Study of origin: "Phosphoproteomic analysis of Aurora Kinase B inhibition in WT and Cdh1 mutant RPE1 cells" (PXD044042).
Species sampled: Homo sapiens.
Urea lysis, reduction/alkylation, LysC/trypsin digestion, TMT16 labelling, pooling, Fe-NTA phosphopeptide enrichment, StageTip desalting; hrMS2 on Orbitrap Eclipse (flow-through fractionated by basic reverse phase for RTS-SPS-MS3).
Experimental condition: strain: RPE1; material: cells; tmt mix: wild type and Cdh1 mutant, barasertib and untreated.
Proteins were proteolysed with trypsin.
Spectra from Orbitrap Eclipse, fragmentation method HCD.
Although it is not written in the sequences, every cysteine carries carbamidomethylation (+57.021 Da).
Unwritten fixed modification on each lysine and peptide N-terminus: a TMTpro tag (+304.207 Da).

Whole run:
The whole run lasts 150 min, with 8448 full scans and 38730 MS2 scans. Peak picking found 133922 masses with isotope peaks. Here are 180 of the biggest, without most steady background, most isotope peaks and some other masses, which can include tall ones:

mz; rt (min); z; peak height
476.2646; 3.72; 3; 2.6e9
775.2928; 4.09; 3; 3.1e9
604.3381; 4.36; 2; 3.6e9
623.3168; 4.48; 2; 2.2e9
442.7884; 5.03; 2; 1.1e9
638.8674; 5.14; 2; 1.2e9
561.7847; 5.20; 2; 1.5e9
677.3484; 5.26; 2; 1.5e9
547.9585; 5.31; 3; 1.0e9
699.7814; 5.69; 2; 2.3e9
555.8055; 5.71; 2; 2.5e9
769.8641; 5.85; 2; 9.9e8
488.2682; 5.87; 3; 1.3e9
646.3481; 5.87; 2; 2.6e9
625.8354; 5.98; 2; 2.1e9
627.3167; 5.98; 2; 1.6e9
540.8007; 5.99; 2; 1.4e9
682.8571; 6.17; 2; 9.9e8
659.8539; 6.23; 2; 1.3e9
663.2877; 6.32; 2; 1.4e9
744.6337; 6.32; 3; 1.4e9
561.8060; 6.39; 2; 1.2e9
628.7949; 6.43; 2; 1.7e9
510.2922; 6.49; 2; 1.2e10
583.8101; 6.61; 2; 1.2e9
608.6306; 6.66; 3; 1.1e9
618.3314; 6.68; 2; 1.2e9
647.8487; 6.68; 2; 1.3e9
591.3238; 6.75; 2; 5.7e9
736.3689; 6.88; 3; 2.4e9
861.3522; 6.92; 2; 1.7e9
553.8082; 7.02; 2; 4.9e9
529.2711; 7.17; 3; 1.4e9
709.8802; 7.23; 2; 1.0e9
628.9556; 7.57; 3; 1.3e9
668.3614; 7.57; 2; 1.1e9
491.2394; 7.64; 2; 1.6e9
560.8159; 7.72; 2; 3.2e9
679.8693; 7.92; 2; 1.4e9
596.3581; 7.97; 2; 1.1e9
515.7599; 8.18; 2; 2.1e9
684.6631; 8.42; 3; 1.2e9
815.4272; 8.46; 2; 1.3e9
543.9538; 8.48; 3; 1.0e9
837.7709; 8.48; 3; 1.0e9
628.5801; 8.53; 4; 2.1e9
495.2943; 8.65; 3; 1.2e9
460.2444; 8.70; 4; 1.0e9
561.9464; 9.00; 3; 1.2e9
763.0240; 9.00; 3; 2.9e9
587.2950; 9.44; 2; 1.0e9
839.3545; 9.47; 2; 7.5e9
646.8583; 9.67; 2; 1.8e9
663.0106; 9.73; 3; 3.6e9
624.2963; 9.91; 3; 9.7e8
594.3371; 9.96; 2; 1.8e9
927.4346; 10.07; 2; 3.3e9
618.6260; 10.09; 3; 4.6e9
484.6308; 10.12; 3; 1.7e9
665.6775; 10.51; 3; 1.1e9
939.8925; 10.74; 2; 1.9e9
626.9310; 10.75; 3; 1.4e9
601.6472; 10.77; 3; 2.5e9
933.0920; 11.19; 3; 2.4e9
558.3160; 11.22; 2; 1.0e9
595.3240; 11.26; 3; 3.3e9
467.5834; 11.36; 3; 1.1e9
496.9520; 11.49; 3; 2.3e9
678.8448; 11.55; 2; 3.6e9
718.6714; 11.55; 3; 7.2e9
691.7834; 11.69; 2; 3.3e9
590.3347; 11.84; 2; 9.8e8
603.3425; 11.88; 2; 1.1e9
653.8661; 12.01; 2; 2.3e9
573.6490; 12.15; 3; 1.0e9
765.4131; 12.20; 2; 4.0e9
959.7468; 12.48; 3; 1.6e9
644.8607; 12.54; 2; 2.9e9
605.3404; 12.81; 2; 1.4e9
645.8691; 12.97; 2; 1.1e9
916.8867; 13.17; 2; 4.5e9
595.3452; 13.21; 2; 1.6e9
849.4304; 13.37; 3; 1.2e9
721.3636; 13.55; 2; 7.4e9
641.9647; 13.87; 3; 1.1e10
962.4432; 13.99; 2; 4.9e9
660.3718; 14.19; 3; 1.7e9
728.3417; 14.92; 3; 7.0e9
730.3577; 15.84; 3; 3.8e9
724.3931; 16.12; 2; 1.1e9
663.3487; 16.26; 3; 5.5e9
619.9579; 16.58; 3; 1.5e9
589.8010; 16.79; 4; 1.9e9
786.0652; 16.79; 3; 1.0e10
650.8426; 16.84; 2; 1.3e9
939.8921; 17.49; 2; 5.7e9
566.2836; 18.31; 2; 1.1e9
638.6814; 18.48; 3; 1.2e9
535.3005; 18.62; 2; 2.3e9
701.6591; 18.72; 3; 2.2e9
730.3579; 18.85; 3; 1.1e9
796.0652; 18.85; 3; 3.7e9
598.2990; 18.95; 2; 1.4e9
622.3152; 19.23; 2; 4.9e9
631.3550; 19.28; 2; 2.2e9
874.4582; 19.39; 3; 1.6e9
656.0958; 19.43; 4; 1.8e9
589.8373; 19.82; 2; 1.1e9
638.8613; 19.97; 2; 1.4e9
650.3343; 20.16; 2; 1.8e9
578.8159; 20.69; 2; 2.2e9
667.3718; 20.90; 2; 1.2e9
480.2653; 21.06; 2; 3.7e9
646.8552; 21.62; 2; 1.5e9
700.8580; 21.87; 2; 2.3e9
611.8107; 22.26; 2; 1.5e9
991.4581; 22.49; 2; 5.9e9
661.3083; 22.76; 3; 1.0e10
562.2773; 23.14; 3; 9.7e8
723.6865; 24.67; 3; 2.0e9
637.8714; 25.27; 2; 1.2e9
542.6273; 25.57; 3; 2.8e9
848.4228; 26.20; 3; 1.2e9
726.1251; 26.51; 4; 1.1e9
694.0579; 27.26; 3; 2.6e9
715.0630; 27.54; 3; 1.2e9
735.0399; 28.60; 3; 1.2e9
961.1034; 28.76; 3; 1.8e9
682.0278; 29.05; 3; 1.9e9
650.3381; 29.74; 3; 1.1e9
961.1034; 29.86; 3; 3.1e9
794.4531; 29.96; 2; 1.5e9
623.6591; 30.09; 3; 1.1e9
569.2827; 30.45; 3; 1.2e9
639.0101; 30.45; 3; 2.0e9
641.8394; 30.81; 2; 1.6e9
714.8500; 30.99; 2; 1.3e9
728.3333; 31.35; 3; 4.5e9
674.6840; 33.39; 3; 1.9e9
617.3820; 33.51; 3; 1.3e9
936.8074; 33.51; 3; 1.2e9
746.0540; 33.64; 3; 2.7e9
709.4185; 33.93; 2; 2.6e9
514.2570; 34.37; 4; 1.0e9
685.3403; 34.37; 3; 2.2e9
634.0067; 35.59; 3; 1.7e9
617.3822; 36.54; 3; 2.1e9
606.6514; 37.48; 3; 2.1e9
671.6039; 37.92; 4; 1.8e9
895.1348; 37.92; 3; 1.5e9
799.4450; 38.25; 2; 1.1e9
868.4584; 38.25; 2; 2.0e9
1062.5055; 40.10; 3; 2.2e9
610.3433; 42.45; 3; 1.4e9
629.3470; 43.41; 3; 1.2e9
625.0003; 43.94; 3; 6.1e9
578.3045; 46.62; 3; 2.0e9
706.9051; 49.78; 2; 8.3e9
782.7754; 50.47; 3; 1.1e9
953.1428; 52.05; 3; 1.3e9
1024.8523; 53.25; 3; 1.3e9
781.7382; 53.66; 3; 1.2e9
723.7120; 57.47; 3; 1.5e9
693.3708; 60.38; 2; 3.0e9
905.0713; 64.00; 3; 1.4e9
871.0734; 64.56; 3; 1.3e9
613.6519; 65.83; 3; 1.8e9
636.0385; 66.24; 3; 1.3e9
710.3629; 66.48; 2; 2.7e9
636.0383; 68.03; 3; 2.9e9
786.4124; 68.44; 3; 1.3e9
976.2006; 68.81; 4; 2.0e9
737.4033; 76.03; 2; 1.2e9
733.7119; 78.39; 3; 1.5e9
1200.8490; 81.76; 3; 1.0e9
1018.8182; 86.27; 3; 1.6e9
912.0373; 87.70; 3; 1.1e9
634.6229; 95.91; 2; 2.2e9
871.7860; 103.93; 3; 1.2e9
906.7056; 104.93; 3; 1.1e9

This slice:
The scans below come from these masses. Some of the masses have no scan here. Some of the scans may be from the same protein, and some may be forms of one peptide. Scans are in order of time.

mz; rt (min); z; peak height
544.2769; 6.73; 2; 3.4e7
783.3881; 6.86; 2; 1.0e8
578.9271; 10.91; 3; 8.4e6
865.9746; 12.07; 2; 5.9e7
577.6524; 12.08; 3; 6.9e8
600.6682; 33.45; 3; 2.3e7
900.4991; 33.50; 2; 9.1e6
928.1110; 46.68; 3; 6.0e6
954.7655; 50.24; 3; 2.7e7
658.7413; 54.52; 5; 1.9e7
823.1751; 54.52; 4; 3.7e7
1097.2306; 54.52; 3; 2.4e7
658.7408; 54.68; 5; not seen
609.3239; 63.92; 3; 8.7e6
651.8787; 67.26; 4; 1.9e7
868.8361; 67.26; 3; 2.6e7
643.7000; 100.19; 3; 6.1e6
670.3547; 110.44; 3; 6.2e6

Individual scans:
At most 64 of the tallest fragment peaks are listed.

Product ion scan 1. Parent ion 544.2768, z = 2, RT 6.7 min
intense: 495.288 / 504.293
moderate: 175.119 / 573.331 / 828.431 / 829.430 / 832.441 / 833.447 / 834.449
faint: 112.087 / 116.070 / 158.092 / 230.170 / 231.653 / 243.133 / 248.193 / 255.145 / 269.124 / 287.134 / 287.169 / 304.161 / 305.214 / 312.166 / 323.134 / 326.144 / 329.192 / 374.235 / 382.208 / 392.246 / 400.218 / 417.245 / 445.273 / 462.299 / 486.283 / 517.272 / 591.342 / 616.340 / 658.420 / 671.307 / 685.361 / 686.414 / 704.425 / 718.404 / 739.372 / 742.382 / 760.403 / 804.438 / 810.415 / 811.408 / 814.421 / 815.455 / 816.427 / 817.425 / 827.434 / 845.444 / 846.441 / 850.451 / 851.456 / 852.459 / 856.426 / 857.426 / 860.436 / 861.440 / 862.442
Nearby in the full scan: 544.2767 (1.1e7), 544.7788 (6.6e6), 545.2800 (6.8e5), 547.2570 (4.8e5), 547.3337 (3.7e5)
Matched peaks:
- y1 +R, 175.119
- y3 +GP, 329.192
- y5 +TS, 517.272
- y1-NH3, 158.092
- y2-NH3, 255.145
- y3-NH3, 312.166
- b5-H3PO4, 718.404
- b6-H3PO4, 815.455
- p-H3PO4++, 495.288
- R-NH3 immonium, 112.087
- cleaved tag, 305.214
Plausible peptides:
1. VS[Phospho]TSGPR - 0.80
2. S[Phospho]VTSGPR - 0.05

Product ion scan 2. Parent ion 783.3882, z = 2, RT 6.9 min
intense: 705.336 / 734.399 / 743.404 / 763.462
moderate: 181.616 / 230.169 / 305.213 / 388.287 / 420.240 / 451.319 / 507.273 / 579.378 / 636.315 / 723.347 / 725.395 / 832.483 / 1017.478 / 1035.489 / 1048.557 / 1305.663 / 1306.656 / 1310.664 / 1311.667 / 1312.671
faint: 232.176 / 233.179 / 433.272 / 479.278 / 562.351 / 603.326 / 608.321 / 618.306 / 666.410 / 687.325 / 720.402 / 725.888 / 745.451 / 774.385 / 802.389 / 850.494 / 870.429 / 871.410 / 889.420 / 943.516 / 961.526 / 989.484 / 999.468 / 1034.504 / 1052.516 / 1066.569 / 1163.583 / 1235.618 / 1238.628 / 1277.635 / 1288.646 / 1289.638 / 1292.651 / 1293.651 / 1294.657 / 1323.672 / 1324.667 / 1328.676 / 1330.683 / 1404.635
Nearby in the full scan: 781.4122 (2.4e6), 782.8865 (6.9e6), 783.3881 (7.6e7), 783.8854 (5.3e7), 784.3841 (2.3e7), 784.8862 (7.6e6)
Matched peaks:
- y1 +K, 451.319
- y2 +Q, 579.378
- y3 +S, 666.410
- y4 +P, 763.462
- b1 +D, 420.240
- b2 +S, 507.273
- b3 +E, 636.315
- y2-NH3, 562.351
- y4-H2O, 745.451
- y5-H3PO4, 832.483
- y6-H3PO4, 961.526
- y7-H3PO4, 1048.557
- b3-H2O, 618.306
- b4-H3PO4, 705.336
- b5-H3PO4, 802.389
- b6-H3PO4, 889.420
- b7-H3PO4, 1017.478
- a2, 479.278
- a3, 608.321
- p-H3PO4++, 734.399
- p-H2O++, 774.385
- cleaved tag, 305.213
Plausible peptides:
1. DSES[Phospho]PSQK - 0.99

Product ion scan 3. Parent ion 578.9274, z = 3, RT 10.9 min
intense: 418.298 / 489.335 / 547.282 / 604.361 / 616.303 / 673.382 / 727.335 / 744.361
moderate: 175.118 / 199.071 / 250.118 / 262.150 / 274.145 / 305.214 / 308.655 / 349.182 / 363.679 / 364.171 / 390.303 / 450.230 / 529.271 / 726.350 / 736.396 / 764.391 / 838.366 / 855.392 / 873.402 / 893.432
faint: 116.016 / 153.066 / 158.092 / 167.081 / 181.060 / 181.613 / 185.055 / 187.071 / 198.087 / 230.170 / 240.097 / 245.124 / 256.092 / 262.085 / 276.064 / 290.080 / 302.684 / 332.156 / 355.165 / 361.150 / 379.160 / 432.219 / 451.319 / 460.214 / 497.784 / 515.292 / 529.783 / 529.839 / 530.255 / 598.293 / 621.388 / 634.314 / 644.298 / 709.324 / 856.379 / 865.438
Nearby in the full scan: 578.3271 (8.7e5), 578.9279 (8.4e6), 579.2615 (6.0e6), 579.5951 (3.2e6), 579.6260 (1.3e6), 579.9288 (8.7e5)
Matched peaks:
- y1 +R, 175.118
- y2 +S, 262.150
- y3 +S, 349.182
- y4 +T, 450.230
- y5 +P, 547.282
- y5++, 274.145
- b1 +L, 418.298
- b2 +A, 489.335
- b3 +D, 604.361
- b4 +C, 764.391
- b5 +E, 893.432
- y1-NH3, 158.092
- y2-NH3, 245.124
- y3-NH3, 332.156
- y4-H2O, 432.219
- y5-H2O, 529.271
- y5-NH3, 530.255
- y6-H3PO4, 616.303
- y6-H3PO4++, 308.655
- y7-H3PO4, 744.361
- y8-H3PO4, 873.402
- a1, 390.303
- a4, 736.396
- a5, 865.438
- int(AD), 187.071
- int(CE-CO), 262.085
- int(DC), 276.064
- int(CE), 290.080
- cleaved tag, 305.214
Plausible peptides:
1. LADCEQS[Phospho]PTSSR - 0.99

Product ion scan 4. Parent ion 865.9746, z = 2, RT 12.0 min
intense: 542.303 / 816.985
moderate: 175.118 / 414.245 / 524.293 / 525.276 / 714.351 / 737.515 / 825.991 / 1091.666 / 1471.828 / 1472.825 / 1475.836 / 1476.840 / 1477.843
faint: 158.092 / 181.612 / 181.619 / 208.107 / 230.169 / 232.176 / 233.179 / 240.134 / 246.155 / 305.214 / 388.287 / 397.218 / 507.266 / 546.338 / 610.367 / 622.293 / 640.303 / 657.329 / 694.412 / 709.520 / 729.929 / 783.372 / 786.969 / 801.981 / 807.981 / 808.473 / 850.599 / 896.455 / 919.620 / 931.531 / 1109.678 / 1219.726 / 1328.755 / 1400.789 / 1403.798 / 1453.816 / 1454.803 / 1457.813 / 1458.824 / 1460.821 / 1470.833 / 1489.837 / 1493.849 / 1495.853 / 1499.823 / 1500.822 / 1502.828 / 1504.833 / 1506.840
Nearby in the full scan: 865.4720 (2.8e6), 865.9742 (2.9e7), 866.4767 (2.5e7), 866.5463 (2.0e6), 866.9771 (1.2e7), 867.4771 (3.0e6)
Matched peaks:
- y1 +R, 175.118
- y2 +A, 246.155
- y4 +PA, 414.245
- y5 +Q, 542.303
- y6 +D, 657.329
- y7 +G, 714.351
- b1 +K, 737.515
- b2 +L, 850.599
- y1-NH3, 158.092
- y4-NH3, 397.218
- y5-NH3, 525.276
- y6-NH3, 640.303
- y8-H3PO4, 783.372
- y9-H3PO4, 896.455
- b3-H3PO4, 919.620
- b5-H3PO4, 1091.666
- b5-H3PO4++, 546.338
- b6-H3PO4, 1219.726
- b6-H3PO4++, 610.367
- b8-H3PO4++, 694.412
- b9-H3PO4++, 729.929
- a1, 709.520
- p-H3PO4++, 816.985
- int(PAA), 240.134
- cleaved tag, 305.214
Plausible peptides:
1. KLS[Phospho]GDQPAAR - 0.99

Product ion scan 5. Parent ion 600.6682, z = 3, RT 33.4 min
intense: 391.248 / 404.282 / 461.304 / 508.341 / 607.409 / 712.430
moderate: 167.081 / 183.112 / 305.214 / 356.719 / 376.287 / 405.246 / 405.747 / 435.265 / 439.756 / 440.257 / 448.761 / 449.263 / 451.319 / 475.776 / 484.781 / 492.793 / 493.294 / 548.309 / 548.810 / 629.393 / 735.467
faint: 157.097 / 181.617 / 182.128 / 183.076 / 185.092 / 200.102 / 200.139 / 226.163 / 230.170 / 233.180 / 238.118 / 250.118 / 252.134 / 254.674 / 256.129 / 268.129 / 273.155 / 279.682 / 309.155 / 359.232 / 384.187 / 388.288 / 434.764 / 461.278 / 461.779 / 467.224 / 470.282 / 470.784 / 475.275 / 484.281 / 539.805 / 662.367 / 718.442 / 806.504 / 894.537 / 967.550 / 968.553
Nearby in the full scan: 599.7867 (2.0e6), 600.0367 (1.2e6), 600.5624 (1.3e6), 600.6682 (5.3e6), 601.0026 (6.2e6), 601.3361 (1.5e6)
Matched peaks:
- y1 +K, 451.319
- y1++, 226.163
- y2 +G, 508.341
- y2++, 254.674
- y3 +V, 607.409
- y4 +Q, 735.467
- y5 +A, 806.504
- b1 +V, 404.282
- b2 +G, 461.304
- b4 +PA, 629.393
- y4-NH3, 718.442
- b5-H3PO4, 712.430
- b8-H3PO4, 967.550
- a1, 376.287
- int(VG), 157.097
- int(PS-H2O), 167.081
- int(PS), 185.092
- int(AQ), 200.102
- int(PSA-H2O), 238.118
- int(PSA), 256.129
- int(PSAQ), 384.187
- cleaved tag, 305.214
Plausible peptides:
1. VGPAT[Phospho]PSAQVGK - 0.99

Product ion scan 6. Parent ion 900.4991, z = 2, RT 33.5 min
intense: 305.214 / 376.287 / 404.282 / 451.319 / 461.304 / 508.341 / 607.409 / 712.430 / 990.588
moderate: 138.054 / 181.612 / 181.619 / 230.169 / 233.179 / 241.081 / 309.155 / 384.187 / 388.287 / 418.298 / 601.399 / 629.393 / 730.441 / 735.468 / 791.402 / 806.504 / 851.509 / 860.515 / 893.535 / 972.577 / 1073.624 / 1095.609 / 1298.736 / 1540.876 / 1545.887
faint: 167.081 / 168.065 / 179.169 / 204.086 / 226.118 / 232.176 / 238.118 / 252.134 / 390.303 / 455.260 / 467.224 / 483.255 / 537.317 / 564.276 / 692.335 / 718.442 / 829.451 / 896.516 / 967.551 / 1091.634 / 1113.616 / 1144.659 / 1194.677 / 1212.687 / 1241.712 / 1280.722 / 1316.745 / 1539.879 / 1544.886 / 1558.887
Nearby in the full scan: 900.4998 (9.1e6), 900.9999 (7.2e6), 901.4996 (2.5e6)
Same neutral mass as scan 5, in a different charge state and at about the same time. The peaks in common include scan 5's b1, b2, b4, y1, y2, y3, y4 and y5.
Matched peaks:
- y1 +K, 451.319
- y2 +G, 508.341
- y3 +V, 607.409
- y4 +Q, 735.468
- y5 +A, 806.504
- y6 +S, 893.535
- y7 +P, 990.588
- b1 +V, 404.282
- b2 +G, 461.304
- b4 +PA, 629.393
- y4-NH3, 718.442
- y7-H2O, 972.577
- y8-H3PO4, 1073.624
- y8-H3PO4++, 537.317
- y9-H3PO4, 1144.659
- y10-H3PO4, 1241.712
- y11-H3PO4, 1298.736
- b5-H3PO4, 712.430
- b7-H3PO4, 896.516
- b8-H3PO4, 967.551
- b9-H3PO4, 1095.609
- b10-H3PO4, 1194.677
- a1, 376.287
- a4, 601.399
- p-H3PO4++, 851.509
- int(GPA), 226.118
- int(PSAQ), 384.187
- int(PSAQV), 483.255
- cleaved tag, 305.214
Plausible peptides:
1. VGPAT[Phospho]PSAQVGK - 0.98

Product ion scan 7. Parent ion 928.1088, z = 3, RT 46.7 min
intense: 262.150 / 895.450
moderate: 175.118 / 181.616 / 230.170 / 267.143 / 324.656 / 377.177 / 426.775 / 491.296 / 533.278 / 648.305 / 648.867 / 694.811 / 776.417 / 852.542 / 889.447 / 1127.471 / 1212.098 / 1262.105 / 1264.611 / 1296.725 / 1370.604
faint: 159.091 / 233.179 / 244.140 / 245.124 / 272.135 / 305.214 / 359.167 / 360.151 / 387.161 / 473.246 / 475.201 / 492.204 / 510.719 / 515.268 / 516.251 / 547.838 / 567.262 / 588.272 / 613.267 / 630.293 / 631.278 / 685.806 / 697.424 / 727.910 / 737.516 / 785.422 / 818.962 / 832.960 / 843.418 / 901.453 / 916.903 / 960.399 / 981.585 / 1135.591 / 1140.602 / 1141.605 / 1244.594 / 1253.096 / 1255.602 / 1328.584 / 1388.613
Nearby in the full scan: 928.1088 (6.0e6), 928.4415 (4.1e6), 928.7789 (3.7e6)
Matched peaks:
- y1 +R, 175.118
- y2 +S, 262.150
- y3 +D, 377.177
- y4 +R, 533.278
- y4++, 267.143
- y5 +D, 648.305
- y5++, 324.656
- y8++ +GED, 475.201
- y9++ +A, 510.719
- y10++ +L, 567.262
- b1 +K, 737.516
- b2 +D, 852.542
- b2++, 426.775
- b3 +E, 981.585
- b3++, 491.296
- b4++ +L, 547.838
- b6 +SD, 1296.725
- b6++, 648.867
- y2-H2O, 244.140
- y2-NH3, 245.124
- y3-H2O, 359.167
- y3-NH3, 360.151
- y4-H2O, 515.268
- y4-NH3, 516.251
- y5-H2O, 630.293
- y5-NH3, 631.278
- y12-H3PO4, 1388.613
- y12-H3PO4++, 694.811
- y16-H3PO4++, 916.903
- b8-H3PO4++, 776.417
- b9-H3PO4++, 832.960
- b16-H3PO4++, 1212.098
- p-H3PO4+++, 895.450
- int(DR), 272.135
- int(DDR), 387.161
- W immonium, 159.091
- cleaved tag, 305.214
Plausible peptides:
1. KDELSDWS[Phospho]LAGEDDRDSR - 0.99

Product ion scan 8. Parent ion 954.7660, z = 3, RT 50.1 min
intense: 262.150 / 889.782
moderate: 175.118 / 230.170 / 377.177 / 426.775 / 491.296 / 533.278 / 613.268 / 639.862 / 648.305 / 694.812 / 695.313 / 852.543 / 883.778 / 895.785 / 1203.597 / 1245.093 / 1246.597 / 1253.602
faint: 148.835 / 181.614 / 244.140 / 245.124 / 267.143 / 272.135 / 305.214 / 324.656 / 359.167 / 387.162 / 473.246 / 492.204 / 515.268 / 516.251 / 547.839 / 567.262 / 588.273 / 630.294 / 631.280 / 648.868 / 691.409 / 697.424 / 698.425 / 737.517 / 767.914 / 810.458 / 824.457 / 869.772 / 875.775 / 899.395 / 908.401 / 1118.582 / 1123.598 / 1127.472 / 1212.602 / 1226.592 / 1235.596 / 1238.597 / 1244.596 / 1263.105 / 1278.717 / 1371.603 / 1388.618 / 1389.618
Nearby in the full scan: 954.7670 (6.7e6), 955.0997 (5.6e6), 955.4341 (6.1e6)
Against scan 7, this peptide measures about 79.97 Da heavier. Shared peaks include scan 7's y1, y2, y3, y4, y4++, y5, y5++ and y10++.
Matched peaks:
- y1 +R, 175.118
- y2 +S, 262.150
- y3 +D, 377.177
- y4 +R, 533.278
- y4++, 267.143
- y5 +D, 648.305
- y5++, 324.656
- y10++, 567.262
- b1 +K, 737.517
- b2 +D, 852.543
- b2++, 426.775
- b3++ +E, 491.296
- b4++ +L, 547.839
- y2-H2O, 244.140
- y2-NH3, 245.124
- y3-H2O, 359.167
- y4-H2O, 515.268
- y4-NH3, 516.251
- y5-H2O, 630.294
- y5-NH3, 631.280
- y12-H3PO4, 1388.618
- y12-H3PO4++, 694.812
- b6-H3PO4, 1278.717
- b6-H3PO4++, 639.862
- int(DR), 272.135
- int(DDR), 387.162
- cleaved tag, 305.214
- y12-H3PO4++ isotope, 695.313
- y12-H3PO4 isotope, 1389.618
Plausible peptides:
1. KDELS[Phospho]DWS[Phospho]LAGEDDRDSR - 0.99

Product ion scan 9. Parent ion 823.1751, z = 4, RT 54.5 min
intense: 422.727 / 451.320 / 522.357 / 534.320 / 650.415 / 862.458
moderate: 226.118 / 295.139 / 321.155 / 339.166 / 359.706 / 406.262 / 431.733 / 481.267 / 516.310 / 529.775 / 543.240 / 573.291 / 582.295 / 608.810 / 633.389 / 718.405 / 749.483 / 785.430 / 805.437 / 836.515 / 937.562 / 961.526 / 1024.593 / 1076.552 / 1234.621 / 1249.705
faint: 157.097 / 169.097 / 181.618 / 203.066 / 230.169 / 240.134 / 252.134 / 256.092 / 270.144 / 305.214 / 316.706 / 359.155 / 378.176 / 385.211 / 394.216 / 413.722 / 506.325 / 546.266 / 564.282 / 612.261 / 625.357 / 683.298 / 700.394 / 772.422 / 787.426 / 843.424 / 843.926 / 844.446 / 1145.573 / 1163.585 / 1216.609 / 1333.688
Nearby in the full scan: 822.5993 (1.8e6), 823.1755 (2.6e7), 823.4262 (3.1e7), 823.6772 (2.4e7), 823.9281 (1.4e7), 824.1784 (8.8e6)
Matched peaks:
- y1 +K, 451.320
- y2 +A, 522.357
- y3 +Q, 650.415
- y4 +V, 749.483
- y5 +S, 836.515
- y6 +T, 937.562
- y7 +S, 1024.593
- y9 +PQ, 1249.705
- y9++, 625.357
- y13++, 843.424
- b1 +T, 406.262
- b2 +Q, 534.320
- b4 +PS, 718.405
- b5 +S, 805.437
- b6 +G, 862.458
- b7 +V, 961.526
- b8 +D, 1076.552
- b9 +S, 1163.585
- b10 +A, 1234.621
- b11 +V, 1333.688
- y3-NH3, 633.389
- b2-H2O, 516.310
- b4-H2O, 700.394
- b5-H2O, 787.426
- b6-H2O, 844.446
- b9-H2O, 1145.573
- b10-H2O, 1216.609
- a2, 506.325
- int(GV), 157.097
- int(PA), 169.097
- int(DS), 203.066
- int(QP), 226.118
- int(PAT-H2O), 252.134
- int(PAT), 270.144
- int(SGVD), 359.155
- int(PSSGVD), 543.240
- cleaved tag, 305.214
- y13++ isotope, 843.926
Plausible peptides:
1. TQPSSGVDSAVGTLPATS[Phospho]PQSTSVQAK - 0.80
2. TQPSSGVDSAVGTLPAT[Phospho]SPQSTSVQAK - 0.10

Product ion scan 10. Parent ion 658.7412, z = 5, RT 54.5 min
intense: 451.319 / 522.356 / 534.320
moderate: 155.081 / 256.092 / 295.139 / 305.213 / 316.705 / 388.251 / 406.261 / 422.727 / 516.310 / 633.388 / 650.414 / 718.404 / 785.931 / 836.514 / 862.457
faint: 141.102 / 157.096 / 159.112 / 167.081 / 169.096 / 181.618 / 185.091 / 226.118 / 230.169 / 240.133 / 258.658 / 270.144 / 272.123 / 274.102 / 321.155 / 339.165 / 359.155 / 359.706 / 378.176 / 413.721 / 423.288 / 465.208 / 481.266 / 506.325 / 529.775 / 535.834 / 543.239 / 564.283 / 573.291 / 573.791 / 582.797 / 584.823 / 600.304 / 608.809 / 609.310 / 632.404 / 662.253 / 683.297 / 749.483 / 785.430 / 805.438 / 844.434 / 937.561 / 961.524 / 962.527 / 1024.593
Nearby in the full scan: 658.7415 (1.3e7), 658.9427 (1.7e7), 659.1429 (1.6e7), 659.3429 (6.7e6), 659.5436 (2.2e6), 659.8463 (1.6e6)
Matched peaks:
- y1 +K, 451.319
- y2 +A, 522.356
- y3 +Q, 650.414
- y4 +V, 749.483
- y5 +S, 836.514
- y6 +T, 937.561
- y7 +S, 1024.593
- b1 +T, 406.261
- b2 +Q, 534.320
- b4 +PS, 718.404
- b5 +S, 805.438
- b6 +G, 862.457
- b7 +V, 961.524
- y3-H2O, 632.404
- y3-NH3, 633.388
- b2-H2O, 516.310
- a2, 506.325
- int(PA-CO), 141.102
- int(GV), 157.096
- int(PS-H2O), 167.081
- int(PA), 169.096
- int(PS), 185.091
- int(QP), 226.118
- int(PAT), 270.144
- int(PSS), 272.123
- int(SGVD), 359.155
- int(PSSGVD), 543.239
- cleaved tag, 305.213
- b7 isotope, 962.527
Plausible peptides:
1. TQPSSGVDS[Phospho]AVGTLPATSPQSTSVQAK - 0.95

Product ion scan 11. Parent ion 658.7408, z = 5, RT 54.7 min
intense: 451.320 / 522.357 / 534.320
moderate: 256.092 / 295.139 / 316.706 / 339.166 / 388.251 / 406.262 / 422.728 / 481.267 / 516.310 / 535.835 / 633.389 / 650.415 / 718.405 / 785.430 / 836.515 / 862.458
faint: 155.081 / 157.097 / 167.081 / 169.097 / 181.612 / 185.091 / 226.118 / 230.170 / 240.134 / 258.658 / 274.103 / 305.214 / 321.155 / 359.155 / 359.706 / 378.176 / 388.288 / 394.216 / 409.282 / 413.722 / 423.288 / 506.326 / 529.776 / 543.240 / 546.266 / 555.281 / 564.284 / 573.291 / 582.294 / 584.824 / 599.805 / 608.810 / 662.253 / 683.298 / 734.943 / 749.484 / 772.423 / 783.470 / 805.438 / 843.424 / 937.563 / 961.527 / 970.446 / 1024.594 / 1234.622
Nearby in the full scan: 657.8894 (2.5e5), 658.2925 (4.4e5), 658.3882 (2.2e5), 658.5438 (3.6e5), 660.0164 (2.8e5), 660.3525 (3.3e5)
Same precursor as scan 10 and at about the same time. A modification may sit on another residue here, which would move the fragments between the two sites. The peaks in common include that scan's b7, y1, y2, y3, y4, y5, y6 and y7.
Matched peaks:
- y1 +K, 451.320
- y2 +A, 522.357
- y3 +Q, 650.415
- y4 +V, 749.484
- y5 +S, 836.515
- y6 +T, 937.563
- y7 +S, 1024.594
- y13++, 843.424
- b1 +T, 406.262
- b2 +Q, 534.320
- b4 +PS, 718.405
- b5 +S, 805.438
- b6 +G, 862.458
- b7 +V, 961.527
- b10 +DSA, 1234.622
- y3-NH3, 633.389
- b2-H2O, 516.310
- a2, 506.326
- int(GV), 157.097
- int(PS-H2O), 167.081
- int(PA), 169.097
- int(PS), 185.091
- int(QP), 226.118
- int(DSA-H2O), 256.092
- int(DSA), 274.103
- int(SGVD), 359.155
- int(PSSGVD), 543.240
- int(PATS[Phospho]PQ), 662.253
- cleaved tag, 305.214
Plausible peptides:
1. TQPSSGVDSAVGTLPATS[Phospho]PQSTSVQAK - 0.70
2. TQPSSGVDS[Phospho]AVGTLPATSPQSTSVQAK - 0.10
3. TQPSSGVDSAVGTLPAT[Phospho]SPQSTSVQAK - 0.10

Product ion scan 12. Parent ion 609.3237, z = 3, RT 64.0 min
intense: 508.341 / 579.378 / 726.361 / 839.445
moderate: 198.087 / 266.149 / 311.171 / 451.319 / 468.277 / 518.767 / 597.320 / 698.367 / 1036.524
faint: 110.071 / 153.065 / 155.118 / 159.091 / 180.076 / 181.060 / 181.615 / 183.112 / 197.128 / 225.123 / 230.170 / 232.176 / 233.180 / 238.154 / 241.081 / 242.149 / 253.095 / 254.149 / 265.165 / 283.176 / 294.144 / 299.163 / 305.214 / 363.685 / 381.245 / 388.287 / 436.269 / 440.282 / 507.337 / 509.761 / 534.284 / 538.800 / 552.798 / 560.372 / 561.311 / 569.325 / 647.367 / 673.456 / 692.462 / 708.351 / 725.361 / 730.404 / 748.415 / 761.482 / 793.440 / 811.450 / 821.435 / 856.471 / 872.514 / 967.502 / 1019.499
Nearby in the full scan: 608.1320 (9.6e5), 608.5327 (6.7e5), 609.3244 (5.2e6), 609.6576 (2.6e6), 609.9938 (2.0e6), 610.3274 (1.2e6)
Matched peaks:
- y1 +K, 451.319
- y2 +G, 508.341
- y3 +A, 579.378
- y4 +L, 692.462
- b1 +Y, 468.277
- b2 +E, 597.320
- b3 +E, 726.361
- b4 +L, 839.445
- b5 +Q, 967.502
- y5-H3PO4, 761.482
- y5-H3PO4++, 381.245
- b3-H2O, 708.351
- b4-H2O, 821.435
- b6-H3PO4, 1036.524
- a1, 440.282
- a2, 569.325
- a3, 698.367
- a4, 811.450
- int(LQ), 242.149
- cleaved tag, 305.214
Plausible peptides:
1. YEELQS[Phospho]LAGK - 0.99

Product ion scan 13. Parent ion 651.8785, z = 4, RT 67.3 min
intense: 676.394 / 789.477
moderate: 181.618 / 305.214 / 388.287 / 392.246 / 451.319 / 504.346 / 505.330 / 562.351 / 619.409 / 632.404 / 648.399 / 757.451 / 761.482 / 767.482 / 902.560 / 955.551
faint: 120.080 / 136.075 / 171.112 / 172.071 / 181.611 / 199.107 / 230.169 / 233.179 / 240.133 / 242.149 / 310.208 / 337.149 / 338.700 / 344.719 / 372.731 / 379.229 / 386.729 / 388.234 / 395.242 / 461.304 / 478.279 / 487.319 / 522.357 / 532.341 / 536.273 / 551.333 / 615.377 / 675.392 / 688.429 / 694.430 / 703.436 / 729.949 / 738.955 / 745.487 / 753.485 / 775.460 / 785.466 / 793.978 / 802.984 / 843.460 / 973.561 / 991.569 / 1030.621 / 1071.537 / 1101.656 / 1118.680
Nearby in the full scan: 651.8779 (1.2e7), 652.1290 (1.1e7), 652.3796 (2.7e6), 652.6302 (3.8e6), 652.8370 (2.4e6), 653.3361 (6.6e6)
Matched peaks:
- y1 +K, 451.319
- y2 +A, 522.357
- y3 +P, 619.409
- y3++, 310.208
- y7, 1071.537
- y7++, 536.273
- b1 +S, 392.246
- b2 +L, 505.330
- b3 +G, 562.351
- b4 +N, 676.394
- b5 +I, 789.477
- b6 +L, 902.560
- b7 +Q, 1030.621
- b8 +A, 1101.656
- b9++ +K, 767.482
- y2-H2O, 504.346
- y4-H3PO4, 688.429
- y4-H3PO4++, 344.719
- y5-H3PO4, 775.460
- y5-H3PO4++, 388.234
- y7-H3PO4, 973.561
- y8-H3PO4++, 703.436
- y9-H3PO4++, 738.955
- y10-H3PO4++, 802.984
- y10-NH3++, 843.460
- b2-H2O, 487.319
- a4, 648.399
- a5, 761.482
- int(LG), 171.112
- int(GN), 172.071
- int(PT), 199.107
- int(LQ), 242.149
- int(QAK), 632.404
- int(LQAK), 745.487
- cleaved tag, 305.214
Plausible peptides:
1. SLGNILQAKPTSS[Phospho]PAK - 0.98

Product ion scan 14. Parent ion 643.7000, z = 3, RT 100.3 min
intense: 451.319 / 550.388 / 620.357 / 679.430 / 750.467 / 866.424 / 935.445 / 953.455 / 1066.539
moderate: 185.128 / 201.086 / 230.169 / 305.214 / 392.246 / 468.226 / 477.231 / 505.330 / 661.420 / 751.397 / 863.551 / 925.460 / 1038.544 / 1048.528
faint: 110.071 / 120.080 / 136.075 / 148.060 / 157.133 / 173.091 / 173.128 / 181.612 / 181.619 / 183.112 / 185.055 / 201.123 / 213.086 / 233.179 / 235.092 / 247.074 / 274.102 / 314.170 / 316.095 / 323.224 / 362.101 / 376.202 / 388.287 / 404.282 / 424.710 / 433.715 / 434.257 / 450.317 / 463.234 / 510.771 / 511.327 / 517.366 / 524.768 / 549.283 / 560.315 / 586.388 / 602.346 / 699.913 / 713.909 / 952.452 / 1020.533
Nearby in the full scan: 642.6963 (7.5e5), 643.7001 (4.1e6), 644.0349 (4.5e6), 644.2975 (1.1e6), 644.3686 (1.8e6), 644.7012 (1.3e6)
Matched peaks:
- y1 +K, 451.319
- y2 +V, 550.388
- y3 +E, 679.430
- y4 +A, 750.467
- y5 +I, 863.551
- b1 +S, 392.246
- b2 +L, 505.330
- b3 +D, 620.357
- b4 +M, 751.397
- b5 +D, 866.424
- b6 +S, 953.455
- b7 +I, 1066.539
- y3-H2O, 661.420
- b3-H2O, 602.346
- b6-H2O, 935.445
- b7-H2O, 1048.528
- a6, 925.460
- a7, 1038.544
- int(IA-CO), 157.133
- int(AE-CO), 173.091
- int(SI-CO), 173.128
- int(SI-H2O), 183.112
- int(IA), 185.128
- int(AE), 201.086
- int(SI), 201.123
- int(DM), 247.074
- int(IAE), 314.170
- int(DMD), 362.101
- cleaved tag, 305.214
Plausible peptides:
1. SLDMDSIIAEVK - 0.99

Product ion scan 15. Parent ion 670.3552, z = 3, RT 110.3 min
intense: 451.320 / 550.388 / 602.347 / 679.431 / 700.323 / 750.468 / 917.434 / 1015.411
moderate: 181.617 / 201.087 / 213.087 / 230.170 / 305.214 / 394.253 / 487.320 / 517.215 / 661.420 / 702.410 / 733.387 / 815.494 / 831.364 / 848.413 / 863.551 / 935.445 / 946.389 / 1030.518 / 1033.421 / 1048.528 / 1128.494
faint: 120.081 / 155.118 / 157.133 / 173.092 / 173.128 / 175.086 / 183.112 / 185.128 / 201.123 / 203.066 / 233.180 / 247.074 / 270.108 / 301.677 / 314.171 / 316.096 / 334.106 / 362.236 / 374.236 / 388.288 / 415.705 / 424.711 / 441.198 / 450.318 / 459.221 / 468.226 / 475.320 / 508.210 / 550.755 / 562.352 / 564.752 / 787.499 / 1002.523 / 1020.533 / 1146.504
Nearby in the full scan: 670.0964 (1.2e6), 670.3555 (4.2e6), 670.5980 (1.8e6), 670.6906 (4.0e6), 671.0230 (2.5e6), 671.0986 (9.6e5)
Relative to scan 14, this peptide measures about 79.97 Da heavier. The peaks in common include scan 14's y1, y2, y3, y4 and y5. Moved by the same mass: that scan's b3 to 700.323, b4 to 831.364, b5 to 946.389, b6 to 1033.421, b7 to 1146.504.
Matched peaks:
- y1 +K, 451.320
- y2 +V, 550.388
- y3 +E, 679.431
- y4 +A, 750.468
- y5 +I, 863.551
- b3 +S[Phospho]LD, 700.323
- b4 +M, 831.364
- b5 +D, 946.389
- b6 +S, 1033.421
- b7 +I, 1146.504
- y3-H2O, 661.420
- b2-H3PO4, 487.320
- b3-H3PO4, 602.347
- b4-H3PO4, 733.387
- b5-H3PO4, 848.413
- b6-H3PO4, 935.445
- b6-H2O, 1015.411
- b7-H3PO4, 1048.528
- b7-H2O, 1128.494
- int(IA-CO), 157.133
- int(AE-CO), 173.092
- int(SI-CO), 173.128
- int(SI-H2O), 183.112
- int(IA), 185.128
- int(AE), 201.087
- int(SI), 201.123
- int(DS), 203.066
- int(DM), 247.074
- int(IAE), 314.171
- int(MDS-H2O), 316.096
- int(MDS), 334.106
- cleaved tag, 305.214
Plausible peptides:
1. S[Phospho]LDMDSIIAEVK - 0.99

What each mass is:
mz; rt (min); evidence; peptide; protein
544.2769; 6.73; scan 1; VS[Phospho]TSGPR (uncertain); KRT8 (or a close relative), if the peptide is right
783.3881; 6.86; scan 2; DSES[Phospho]PSQK; TCOF1
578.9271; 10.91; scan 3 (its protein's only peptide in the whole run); LADCEQS[Phospho]PTSSR; CELSR1 (rests on one peptide)
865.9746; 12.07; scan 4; KLS[Phospho]GDQPAAR; TCOF1
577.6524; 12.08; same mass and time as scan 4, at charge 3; KLS[Phospho]GDQPAAR; TCOF1
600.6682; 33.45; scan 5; VGPAT[Phospho]PSAQVGK; TCOF1
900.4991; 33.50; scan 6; VGPAT[Phospho]PSAQVGK; TCOF1
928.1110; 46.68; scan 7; KDELSDWS[Phospho]LAGEDDRDSR; FXR1
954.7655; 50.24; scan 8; KDELS[Phospho]DWS[Phospho]LAGEDDRDSR; FXR1
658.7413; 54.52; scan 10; TQPSSGVDS[Phospho]AVGTLPATSPQSTSVQAK; TCOF1
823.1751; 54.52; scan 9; TQPSSGVDSAVGTLPATS[Phospho]PQSTSVQAK (site uncertain); TCOF1
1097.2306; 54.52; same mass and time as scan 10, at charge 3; TQPSSGVDS[Phospho]AVGTLPATSPQSTSVQAK; TCOF1
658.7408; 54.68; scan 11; TQPSSGVDSAVGTLPATS[Phospho]PQSTSVQAK (site uncertain); TCOF1
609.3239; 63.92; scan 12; YEELQS[Phospho]LAGK; KRT8 (or a close relative)
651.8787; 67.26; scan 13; SLGNILQAKPTSS[Phospho]PAK; TCOF1
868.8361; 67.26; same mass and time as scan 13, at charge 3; SLGNILQAKPTSS[Phospho]PAK; TCOF1
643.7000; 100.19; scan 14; SLDMDSIIAEVK; KRT8 (or a close relative)
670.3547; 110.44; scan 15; S[Phospho]LDMDSIIAEVK; KRT8 (or a close relative)

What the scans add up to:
- Scans 2, 4, 5, 6, 9, 10, 11 and 13: 5 peptides of Treacle protein (TCOF1, Q13428). These scans cover residues 529-540, 571-586, 1094-1120, 1348-1357 and 1468-1475 of its 1488 residues.
- Scans 12, 14 and 15: 2 peptides of Keratin, type II cytoskeletal 8 (KRT8, P05787). These scans cover residues 253-264 and 286-295 of its 483 residues. Scan 1 may belong here too.